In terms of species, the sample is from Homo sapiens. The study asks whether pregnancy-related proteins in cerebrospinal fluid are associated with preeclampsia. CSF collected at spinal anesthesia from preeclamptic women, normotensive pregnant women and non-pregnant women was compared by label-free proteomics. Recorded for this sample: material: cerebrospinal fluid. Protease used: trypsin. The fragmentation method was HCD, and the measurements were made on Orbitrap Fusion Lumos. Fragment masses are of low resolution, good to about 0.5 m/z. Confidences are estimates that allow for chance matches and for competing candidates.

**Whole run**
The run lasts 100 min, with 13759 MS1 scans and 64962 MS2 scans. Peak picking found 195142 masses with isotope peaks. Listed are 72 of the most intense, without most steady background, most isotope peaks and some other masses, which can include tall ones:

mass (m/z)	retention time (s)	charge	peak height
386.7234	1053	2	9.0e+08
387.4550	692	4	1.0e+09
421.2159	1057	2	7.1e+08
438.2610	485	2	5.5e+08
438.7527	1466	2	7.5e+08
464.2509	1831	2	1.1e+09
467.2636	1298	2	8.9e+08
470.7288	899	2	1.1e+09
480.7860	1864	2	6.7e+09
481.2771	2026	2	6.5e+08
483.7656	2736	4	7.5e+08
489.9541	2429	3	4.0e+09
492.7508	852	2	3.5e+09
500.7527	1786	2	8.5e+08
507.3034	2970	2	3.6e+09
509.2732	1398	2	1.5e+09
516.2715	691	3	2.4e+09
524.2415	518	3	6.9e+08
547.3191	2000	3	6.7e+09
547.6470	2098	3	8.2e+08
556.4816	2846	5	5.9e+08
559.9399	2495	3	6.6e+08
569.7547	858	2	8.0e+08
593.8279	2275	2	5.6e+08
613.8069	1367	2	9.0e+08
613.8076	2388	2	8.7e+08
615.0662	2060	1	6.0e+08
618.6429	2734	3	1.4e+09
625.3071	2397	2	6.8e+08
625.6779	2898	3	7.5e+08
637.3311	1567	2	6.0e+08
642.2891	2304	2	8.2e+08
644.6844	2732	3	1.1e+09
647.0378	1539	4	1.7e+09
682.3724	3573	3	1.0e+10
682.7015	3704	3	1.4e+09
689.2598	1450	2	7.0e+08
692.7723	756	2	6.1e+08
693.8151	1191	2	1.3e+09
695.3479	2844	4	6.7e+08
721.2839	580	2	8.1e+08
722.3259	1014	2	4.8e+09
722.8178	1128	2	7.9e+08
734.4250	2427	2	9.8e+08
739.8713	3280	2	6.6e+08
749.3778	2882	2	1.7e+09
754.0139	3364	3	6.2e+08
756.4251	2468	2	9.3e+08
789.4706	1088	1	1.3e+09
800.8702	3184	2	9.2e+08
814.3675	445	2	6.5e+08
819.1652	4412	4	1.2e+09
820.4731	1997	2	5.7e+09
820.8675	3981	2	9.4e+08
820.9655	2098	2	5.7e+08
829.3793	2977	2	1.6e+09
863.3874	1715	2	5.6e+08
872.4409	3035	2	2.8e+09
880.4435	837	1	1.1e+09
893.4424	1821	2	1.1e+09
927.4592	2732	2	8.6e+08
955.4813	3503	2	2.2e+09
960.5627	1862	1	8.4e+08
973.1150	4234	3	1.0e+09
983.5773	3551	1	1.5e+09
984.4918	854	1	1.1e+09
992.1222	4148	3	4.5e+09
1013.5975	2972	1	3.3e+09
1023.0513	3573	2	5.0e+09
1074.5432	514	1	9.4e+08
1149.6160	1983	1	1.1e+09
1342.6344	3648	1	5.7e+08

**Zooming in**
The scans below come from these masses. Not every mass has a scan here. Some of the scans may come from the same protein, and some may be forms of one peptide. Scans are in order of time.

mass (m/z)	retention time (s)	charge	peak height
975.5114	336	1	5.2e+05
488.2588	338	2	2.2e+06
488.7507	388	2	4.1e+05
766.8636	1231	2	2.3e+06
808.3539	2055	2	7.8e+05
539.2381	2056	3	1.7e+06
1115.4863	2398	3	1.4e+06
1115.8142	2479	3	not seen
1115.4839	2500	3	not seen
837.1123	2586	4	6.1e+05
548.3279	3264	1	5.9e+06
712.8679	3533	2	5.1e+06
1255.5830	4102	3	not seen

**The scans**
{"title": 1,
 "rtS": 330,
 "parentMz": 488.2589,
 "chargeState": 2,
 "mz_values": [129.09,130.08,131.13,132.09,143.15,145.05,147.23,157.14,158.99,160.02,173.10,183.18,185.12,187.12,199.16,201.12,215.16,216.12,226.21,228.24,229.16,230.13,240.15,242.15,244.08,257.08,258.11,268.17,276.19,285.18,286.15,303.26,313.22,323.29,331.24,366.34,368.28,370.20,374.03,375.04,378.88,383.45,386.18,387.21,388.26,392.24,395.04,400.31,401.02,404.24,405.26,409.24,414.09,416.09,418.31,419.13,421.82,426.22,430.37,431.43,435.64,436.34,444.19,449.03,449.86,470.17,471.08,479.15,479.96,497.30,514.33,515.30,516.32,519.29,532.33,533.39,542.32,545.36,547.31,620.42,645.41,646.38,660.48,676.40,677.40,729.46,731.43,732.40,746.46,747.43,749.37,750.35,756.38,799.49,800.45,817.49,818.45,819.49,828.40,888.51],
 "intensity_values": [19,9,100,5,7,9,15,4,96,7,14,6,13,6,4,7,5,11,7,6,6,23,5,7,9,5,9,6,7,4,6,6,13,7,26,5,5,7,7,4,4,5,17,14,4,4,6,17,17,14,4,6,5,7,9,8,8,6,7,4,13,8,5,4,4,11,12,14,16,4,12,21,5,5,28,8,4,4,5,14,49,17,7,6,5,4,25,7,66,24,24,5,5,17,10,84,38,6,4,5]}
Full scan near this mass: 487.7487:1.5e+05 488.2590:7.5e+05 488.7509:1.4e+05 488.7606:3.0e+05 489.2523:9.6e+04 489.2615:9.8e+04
Labelled peaks: 129.09 [y1-H2O]; 131.13 [a2]; 147.23 [y1]; 158.99 [b2]; 230.13 [b3]; 276.19 [y2]; 313.22 [b4-H2O]; 331.24 [b4]; 404.24 [y3]; 405.26 [y3 13C]; 426.22 [b5-H2O]; 479.15 [precursor-H2O 2+]; 514.33 [y4-H2O]; 515.30 [y4-NH3]; 516.32 [y4-NH3 13C]; 532.33 [y4]; 533.39 [y4 13C]; 645.41 [y5]; 646.38 [y5 13C]; 729.46 [y6-NH3]; 746.46 [y6]; 747.43 [y6 13C]; 799.49 [y7-H2O]; 817.49 [y7]; 818.45 [y7 13C]; 888.51 [y8]
Peptide: SAATLQQEK (near certain, 99%)
From: Fibulin-1 (FBLN1, P23142)

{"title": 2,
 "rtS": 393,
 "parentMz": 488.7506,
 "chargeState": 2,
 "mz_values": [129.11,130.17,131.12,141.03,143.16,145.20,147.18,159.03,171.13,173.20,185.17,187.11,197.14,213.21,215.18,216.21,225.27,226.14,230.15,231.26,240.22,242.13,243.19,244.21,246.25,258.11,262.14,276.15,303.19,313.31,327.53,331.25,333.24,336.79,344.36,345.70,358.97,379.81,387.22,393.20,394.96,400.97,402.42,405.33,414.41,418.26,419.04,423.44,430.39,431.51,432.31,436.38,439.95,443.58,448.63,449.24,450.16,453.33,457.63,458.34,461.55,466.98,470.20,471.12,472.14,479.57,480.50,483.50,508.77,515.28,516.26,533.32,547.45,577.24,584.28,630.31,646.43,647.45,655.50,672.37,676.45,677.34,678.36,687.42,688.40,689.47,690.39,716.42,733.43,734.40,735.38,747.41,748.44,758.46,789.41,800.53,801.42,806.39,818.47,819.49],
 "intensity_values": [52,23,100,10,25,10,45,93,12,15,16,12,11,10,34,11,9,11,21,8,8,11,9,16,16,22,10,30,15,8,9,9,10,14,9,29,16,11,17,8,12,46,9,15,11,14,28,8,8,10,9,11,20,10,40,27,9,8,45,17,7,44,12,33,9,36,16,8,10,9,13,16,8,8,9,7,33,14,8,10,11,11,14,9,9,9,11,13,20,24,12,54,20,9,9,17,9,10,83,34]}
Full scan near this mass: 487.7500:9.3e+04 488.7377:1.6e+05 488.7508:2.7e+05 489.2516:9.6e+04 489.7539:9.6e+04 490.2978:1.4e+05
Relative to scan 1, the neutral mass is about 0.98 Da heavier. Recurring here: scan 1's b2, b3, b4, y1 and y2.
Labelled peaks: 129.11 [y1-H2O]; 131.12 [a2]; 141.03 [b2-H2O]; 147.18 [y1]; 159.03 [b2]; 230.15 [b3]; 276.15 [y2]; 313.31 [b4-H2O]; 331.25 [b4]; 387.22 [y3-H2O]; 405.33 [y3]; 479.57 [precursor-H2O 2+]; 515.28 [y4-H2O]; 516.26 [y4-NH3]; 533.32 [y4]; 646.43 [y5]; 647.45 [y5 13C]; 747.41 [y6]; 748.44 [y6 13C]; 818.47 [y7]; 819.49 [y7 13C]
Peptide: SAATLQQ(+0.98)EK (very likely, 95%)
From: Fibulin-1 (FBLN1, P23142)

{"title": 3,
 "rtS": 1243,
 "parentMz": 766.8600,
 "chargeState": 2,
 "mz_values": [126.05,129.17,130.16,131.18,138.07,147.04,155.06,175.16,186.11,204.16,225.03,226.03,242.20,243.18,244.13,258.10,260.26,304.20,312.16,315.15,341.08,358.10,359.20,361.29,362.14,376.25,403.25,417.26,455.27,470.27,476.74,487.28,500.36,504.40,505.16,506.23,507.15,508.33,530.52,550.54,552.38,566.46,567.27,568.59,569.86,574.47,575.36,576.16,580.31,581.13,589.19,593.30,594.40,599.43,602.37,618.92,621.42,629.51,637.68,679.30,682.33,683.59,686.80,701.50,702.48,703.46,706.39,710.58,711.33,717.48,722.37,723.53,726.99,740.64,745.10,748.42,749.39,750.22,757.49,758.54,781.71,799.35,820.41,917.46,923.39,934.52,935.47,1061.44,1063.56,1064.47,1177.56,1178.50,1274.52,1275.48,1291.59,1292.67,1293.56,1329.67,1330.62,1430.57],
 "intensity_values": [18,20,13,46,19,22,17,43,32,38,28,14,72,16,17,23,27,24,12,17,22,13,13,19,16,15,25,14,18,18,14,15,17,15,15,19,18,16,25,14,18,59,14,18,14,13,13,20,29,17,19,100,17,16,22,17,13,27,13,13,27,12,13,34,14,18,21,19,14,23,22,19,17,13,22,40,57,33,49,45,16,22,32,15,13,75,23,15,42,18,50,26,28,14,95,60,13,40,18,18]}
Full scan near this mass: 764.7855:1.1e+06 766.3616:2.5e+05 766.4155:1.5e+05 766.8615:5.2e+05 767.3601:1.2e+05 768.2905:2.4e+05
Labelled peaks: 175.16 [y1]; 242.20 [b2]; 304.20 [y2]; 403.25 [y3]; 470.27 [b4]; 506.23 [y4]; 593.30 [y5]; 594.40 [y5 13C]; 599.43 [b5]; 706.39 [y6]; 710.58 [y12 2+]; 820.41 [y7]; 917.46 [y8-NH3]; 934.52 [y8]; 935.47 [y8 13C]; 1063.56 [y9]; 1064.47 [y9 13C]; 1177.56 [y10]; 1178.50 [y10 13C]; 1291.59 [y11]; 1292.67 [y11 13C]
Peptide: LQNNENNISCVER (near certain, 99%)
From: Complement factor H-related protein 1 (CFHR1, Q03591) (or a close relative)

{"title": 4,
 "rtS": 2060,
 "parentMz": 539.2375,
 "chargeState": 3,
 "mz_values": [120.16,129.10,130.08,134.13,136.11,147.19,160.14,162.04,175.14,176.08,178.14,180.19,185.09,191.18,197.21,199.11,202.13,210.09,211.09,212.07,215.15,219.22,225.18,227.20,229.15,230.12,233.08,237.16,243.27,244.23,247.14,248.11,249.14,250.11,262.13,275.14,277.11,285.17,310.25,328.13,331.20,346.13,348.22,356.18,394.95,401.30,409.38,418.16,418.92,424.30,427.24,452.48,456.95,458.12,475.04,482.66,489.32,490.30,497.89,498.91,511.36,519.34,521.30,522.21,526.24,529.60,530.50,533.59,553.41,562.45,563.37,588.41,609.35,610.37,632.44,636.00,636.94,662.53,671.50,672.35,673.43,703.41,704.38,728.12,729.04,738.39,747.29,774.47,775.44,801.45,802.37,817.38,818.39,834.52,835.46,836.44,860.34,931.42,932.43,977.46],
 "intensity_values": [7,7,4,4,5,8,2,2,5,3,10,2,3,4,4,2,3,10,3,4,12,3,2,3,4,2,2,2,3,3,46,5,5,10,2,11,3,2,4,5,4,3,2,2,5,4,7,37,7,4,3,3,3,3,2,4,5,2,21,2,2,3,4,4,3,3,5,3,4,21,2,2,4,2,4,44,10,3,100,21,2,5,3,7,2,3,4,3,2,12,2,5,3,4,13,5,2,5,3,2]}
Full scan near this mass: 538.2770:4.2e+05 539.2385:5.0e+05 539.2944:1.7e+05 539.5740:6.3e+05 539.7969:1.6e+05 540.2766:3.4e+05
Labelled peaks: 120.16 [immonium F]; 136.11 [immonium Y]; 175.14 [y1]; 331.20 [y2]; 418.16 [y6 2+]; 609.35 [y4]; 610.37 [y4 13C]; 636.00 [y9 2+]; 671.50 [y10 2+]; 738.39 [y5]; 835.46 [y6]; 836.44 [y6 13C]
Peptide: C(+57.02)LAFEC(+57.02)PEN(+0.98)YRR (very likely, 85%)
From: Fibulin-1 (FBLN1, P23142)

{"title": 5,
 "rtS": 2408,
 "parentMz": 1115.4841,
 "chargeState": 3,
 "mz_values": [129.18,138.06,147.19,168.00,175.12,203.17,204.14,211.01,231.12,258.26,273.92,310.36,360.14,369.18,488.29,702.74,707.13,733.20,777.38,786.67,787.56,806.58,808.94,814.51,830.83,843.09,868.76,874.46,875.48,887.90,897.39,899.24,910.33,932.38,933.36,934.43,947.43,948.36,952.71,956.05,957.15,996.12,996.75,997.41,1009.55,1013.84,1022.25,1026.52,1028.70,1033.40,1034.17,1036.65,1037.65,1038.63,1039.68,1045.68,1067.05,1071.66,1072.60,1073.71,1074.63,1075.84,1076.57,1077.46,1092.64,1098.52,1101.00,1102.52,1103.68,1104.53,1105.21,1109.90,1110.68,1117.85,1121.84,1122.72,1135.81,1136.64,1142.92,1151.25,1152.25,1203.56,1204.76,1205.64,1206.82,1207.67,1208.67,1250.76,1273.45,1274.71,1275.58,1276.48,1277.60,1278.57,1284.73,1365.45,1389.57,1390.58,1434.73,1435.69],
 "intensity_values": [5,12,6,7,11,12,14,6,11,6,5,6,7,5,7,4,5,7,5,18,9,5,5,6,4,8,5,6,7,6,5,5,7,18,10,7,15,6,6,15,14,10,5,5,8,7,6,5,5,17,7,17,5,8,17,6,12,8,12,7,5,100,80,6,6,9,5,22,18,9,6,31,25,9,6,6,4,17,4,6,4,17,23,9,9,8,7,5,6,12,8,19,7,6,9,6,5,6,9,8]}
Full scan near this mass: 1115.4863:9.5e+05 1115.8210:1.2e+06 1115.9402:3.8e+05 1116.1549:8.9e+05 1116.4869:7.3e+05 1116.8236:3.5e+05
Labelled peaks: 175.12 [y1]; 203.17 [a2]; 231.12 [b2]; 360.14 [b3]; 786.67 [y14 2+]; 830.83 [b13 2+]; 843.09 [y15 2+]; 932.38 [y8]; 933.36 [y8 13C]; 956.05 [b15 2+]; 996.12 [y25 3+]; 1028.70 [y18 2+]; 1071.66 [b17 2+]; 1092.64 [y19 2+]; 1102.52 [y10]; 1103.68 [y10 13C]; 1109.90 [precursor-H2O 3+]; 1203.56 [y11]; 1204.76 [y21 2+]; 1274.71 [y12]; 1284.73 [y22 2+]; 1434.73 [y13]; 1435.69 [y13 13C]
Peptide: MVQ(+0.98)EQC(+57.02)C(+57.02)HSQLEELHC(+57.02)ATGISLANEQDR (toss-up, 50%); alternatively MVQEQ(+0.98)C(+57.02)C(+57.02)HSQLEELHC(+57.02)ATGISLANEQDR (long shot, 35%); alternatively MVQEQC(+57.02)C(+57.02)HSQ(+0.98)LEELHC(+57.02)ATGISLANEQDR (long shot, 10%)
Localization is not certain.
From: Fibulin-1 (FBLN1, P23142)

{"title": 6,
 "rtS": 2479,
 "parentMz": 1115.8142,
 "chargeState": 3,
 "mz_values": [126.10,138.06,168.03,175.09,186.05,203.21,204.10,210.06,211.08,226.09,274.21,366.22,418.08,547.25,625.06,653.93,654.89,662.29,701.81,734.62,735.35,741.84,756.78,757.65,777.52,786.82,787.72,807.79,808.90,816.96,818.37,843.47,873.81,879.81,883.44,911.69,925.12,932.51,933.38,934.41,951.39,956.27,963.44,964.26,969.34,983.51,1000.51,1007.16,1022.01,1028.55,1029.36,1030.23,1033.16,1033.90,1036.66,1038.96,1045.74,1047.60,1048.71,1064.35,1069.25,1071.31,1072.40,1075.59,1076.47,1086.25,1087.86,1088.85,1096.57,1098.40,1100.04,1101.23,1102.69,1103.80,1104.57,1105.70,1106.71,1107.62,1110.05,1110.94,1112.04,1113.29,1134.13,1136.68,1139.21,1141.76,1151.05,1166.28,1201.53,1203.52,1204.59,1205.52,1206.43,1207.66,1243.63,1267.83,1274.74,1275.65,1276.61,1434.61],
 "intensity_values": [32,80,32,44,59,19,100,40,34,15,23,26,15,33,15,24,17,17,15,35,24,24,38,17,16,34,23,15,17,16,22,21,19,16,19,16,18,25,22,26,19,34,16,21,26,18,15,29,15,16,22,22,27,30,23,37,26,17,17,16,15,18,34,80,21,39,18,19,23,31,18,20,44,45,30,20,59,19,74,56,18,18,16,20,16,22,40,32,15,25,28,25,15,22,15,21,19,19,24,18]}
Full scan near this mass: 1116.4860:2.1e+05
Labelled peaks: 175.09 [y1]; 203.21 [a2]; 274.21 [y4 2+]; 418.08 [y3]; 547.25 [y4]; 662.29 [y5]; 701.81 [b11 2+]; 786.82 [y14 2+]; 843.47 [y15 2+]; 956.27 [b15 2+]; 1028.55 [y9-H2O]; 1029.36 [y18 2+ or y9-NH3]; 1071.31 [b17 2+]; 1072.40 [y27 3+]; 1103.80 [y10]; 1110.05 [precursor-H2O 3+]; 1136.68 [y20 2+]; 1204.59 [y11]; 1205.52 [y11 13C]; 1275.65 [y12]
Peptide: MVQEQ(+0.98)C(+57.02)C(+57.02)HSQLEELHC(+57.02)ATGISLAN(+0.98)EQDR (long shot, 25%); alternatively MVQEQC(+57.02)C(+57.02)HSQ(+0.98)LEELHC(+57.02)ATGISLAN(+0.98)EQDR (long shot, 20%); alternatively MVQ(+0.98)EQC(+57.02)C(+57.02)HSQLEELHC(+57.02)ATGISLAN(+0.98)EQDR (long shot, 15%); alternatively MVQ(+0.98)EQ(+0.98)C(+57.02)C(+57.02)HSQLEELHC(+57.02)ATGISLANEQDR (long shot, 10%)
Localization is not certain.
From: Fibulin-1 (FBLN1, P23142), if the peptide is right

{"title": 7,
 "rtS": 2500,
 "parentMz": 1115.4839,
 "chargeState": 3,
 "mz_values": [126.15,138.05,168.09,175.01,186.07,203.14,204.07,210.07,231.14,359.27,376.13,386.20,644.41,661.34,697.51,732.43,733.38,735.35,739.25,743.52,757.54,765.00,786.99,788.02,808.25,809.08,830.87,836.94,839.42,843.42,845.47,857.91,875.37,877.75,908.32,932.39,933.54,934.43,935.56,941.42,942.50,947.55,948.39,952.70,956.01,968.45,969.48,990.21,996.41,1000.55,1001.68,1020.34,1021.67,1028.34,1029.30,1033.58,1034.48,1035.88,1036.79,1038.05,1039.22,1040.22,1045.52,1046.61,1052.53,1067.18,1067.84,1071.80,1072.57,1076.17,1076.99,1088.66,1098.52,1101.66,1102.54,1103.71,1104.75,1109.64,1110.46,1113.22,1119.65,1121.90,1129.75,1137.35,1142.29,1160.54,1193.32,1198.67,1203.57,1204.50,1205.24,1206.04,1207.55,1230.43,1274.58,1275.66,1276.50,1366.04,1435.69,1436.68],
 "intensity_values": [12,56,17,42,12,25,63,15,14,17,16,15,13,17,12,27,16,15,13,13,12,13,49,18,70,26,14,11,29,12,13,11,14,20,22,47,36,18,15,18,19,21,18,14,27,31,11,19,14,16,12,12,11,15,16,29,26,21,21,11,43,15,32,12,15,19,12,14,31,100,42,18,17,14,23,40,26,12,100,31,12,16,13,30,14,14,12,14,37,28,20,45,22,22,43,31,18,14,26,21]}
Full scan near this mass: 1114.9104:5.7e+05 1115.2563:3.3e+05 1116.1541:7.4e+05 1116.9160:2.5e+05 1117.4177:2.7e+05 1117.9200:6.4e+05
Labelled peaks: 175.01 [y1]; 203.14 [a2]; 231.14 [b2]; 359.27 [b3]; 661.34 [y5]; 732.43 [y6]; 733.38 [y6 13C]; 830.87 [b13 2+]; 845.47 [y7]; 908.32 [a7]; 932.39 [y8]; 933.54 [y8 13C]; 956.01 [b15 2+]; 1035.88 [b16 2+]; 1045.52 [y9]; 1046.61 [y9 13C]; 1071.80 [y27 3+ or b17 2+]; 1102.54 [y10]; 1109.64 [precursor-H2O 3+]; 1121.90 [b18 2+]; 1203.57 [y11]; 1204.50 [y11 13C]; 1205.24 [y21 2+]; 1274.58 [y12]; 1275.66 [y12 13C]
Peptide: MVQEQC(+57.02)C(+57.02)HSQ(+0.98)LEELHC(+57.02)ATGISLANEQDR (toss-up, 50%); alternatively MVQEQ(+0.98)C(+57.02)C(+57.02)HSQLEELHC(+57.02)ATGISLANEQDR (long shot, 15%)
Localization is not certain.
From: Fibulin-1 (FBLN1, P23142), if the peptide is right

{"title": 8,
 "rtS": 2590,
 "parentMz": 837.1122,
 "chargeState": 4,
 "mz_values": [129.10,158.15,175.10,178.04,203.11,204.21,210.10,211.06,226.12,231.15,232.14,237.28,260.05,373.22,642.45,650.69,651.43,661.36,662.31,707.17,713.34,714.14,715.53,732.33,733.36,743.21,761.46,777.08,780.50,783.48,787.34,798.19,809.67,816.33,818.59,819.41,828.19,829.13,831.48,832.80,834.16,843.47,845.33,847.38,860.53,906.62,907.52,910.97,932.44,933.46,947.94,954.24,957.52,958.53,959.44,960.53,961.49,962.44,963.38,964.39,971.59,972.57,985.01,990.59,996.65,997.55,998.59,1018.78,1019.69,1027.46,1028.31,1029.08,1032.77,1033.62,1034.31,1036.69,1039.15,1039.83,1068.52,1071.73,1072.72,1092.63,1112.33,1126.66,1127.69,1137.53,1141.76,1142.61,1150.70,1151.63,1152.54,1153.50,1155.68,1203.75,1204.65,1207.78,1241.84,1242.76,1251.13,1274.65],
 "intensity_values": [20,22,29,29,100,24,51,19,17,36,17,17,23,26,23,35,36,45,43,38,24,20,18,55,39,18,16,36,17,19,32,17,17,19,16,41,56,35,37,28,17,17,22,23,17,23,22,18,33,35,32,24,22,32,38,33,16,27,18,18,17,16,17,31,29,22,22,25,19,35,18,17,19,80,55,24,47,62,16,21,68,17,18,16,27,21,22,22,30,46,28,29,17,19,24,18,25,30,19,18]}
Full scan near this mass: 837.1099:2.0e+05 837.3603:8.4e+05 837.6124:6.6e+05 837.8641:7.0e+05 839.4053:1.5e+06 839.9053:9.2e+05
Labelled peaks: 158.15 [y1-NH3]; 175.10 [y1]; 203.11 [a2]; 231.15 [b2]; 661.36 [y5]; 732.33 [y6]; 831.48 [b13 2+]; 832.80 [precursor-H2O 4+]; 845.33 [y7]; 932.44 [y8]; 1036.69 [b16 2+]; 1039.15 [y26 3+]; 1092.63 [y19 2+]; 1203.75 [y11]; 1204.65 [y21 2+]; 1207.78 [b20 2+]; 1251.13 [b21 2+]; 1274.65 [y12]
Peptide: MVQ(+0.98)EQ(+0.98)C(+57.02)C(+57.02)HSQLEELHC(+57.02)ATGISLANEQDR (toss-up, 50%); alternatively MVQ(+0.98)EQC(+57.02)C(+57.02)HSQ(+0.98)LEELHC(+57.02)ATGISLANEQDR (long shot, 15%); alternatively MVQEQ(+0.98)C(+57.02)C(+57.02)HSQ(+0.98)LEELHC(+57.02)ATGISLANEQDR (long shot, 15%)
Localization is not certain.
From: Fibulin-1 (FBLN1, P23142), if the peptide is right

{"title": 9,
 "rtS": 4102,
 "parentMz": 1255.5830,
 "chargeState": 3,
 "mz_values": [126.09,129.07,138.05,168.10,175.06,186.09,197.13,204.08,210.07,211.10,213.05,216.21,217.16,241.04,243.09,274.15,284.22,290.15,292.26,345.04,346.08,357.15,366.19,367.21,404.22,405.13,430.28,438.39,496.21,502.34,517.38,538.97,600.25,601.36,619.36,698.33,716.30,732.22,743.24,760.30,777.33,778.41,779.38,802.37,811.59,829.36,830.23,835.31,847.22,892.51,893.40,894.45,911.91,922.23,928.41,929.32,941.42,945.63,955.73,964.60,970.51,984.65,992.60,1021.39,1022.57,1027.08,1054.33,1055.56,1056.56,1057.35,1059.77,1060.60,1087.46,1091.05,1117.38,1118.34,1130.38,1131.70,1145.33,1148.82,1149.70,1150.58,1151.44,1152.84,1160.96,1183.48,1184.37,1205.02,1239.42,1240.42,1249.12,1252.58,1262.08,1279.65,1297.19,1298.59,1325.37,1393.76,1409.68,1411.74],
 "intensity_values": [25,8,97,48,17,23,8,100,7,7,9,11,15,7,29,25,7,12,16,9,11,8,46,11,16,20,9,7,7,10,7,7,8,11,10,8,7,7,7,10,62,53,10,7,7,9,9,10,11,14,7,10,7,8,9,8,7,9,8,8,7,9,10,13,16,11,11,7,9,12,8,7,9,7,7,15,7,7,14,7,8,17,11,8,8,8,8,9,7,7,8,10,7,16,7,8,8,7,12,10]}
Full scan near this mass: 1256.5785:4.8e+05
Labelled peaks: 175.06 [y1]; 217.16 [b2]; 290.15 [y2]; 346.08 [b3]; 404.22 [y3]; 517.38 [y4]; 619.36 [b6]; 732.22 [b7]; 777.33 [y6]; 829.36 [b8-H2O]; 847.22 [b8]; 892.51 [y7]; 893.40 [y7 13C]; 928.41 [b9-H2O]; 1021.39 [y8]; 1056.56 [b20-H2O 2+]; 1149.70 [y9]
Peptide: SQ(+0.98)ETGDLDVGGLQETDKIIEVEEEQEDPYLNDR (likely, 80%); alternatively SQETGDLDVGGLQETDKIIEVEEEQ(+0.98)EDPYLNDR (long shot, 5%)
Localization is not certain.
From: Fibulin-1 (FBLN1, P23142)

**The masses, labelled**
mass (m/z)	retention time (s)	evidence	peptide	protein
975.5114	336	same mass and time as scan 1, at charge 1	SAATLQQEK	FBLN1
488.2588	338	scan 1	SAATLQQEK	FBLN1
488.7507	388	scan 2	SAATLQQ(+0.98)EK	FBLN1
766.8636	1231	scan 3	LQNNENNISCVER	CFHR1 (or a close relative)
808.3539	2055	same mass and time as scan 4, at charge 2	C(+57.02)LAFEC(+57.02)PEN(+0.98)YRR	FBLN1
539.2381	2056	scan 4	C(+57.02)LAFEC(+57.02)PEN(+0.98)YRR	FBLN1
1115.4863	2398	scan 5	MVQ(+0.98)EQC(+57.02)C(+57.02)HSQLEELHC(+57.02)ATGISLANEQDR (site uncertain)	FBLN1
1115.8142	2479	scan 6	MVQEQ(+0.98)C(+57.02)C(+57.02)HSQLEELHC(+57.02)ATGISLAN(+0.98)EQDR (only a guess)	FBLN1, if the peptide is right
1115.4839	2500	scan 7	MVQEQC(+57.02)C(+57.02)HSQ(+0.98)LEELHC(+57.02)ATGISLANEQDR (uncertain)	FBLN1, if the peptide is right
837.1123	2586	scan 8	MVQ(+0.98)EQ(+0.98)C(+57.02)C(+57.02)HSQLEELHC(+57.02)ATGISLANEQDR (only a guess)	FBLN1, if the peptide is right
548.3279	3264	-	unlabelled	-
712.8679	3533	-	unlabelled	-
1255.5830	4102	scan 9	SQ(+0.98)ETGDLDVGGLQETDKIIEVEEEQEDPYLNDR (site uncertain)	FBLN1

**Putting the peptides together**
- Scans 1, 2, 4, 5 and 9: 4 peptides of Fibulin-1 (FBLN1, P23142). These scans cover residues 63-90, 147-179 and 551-571 of its 703 residues. Scans 6, 7 and 8 may belong here too.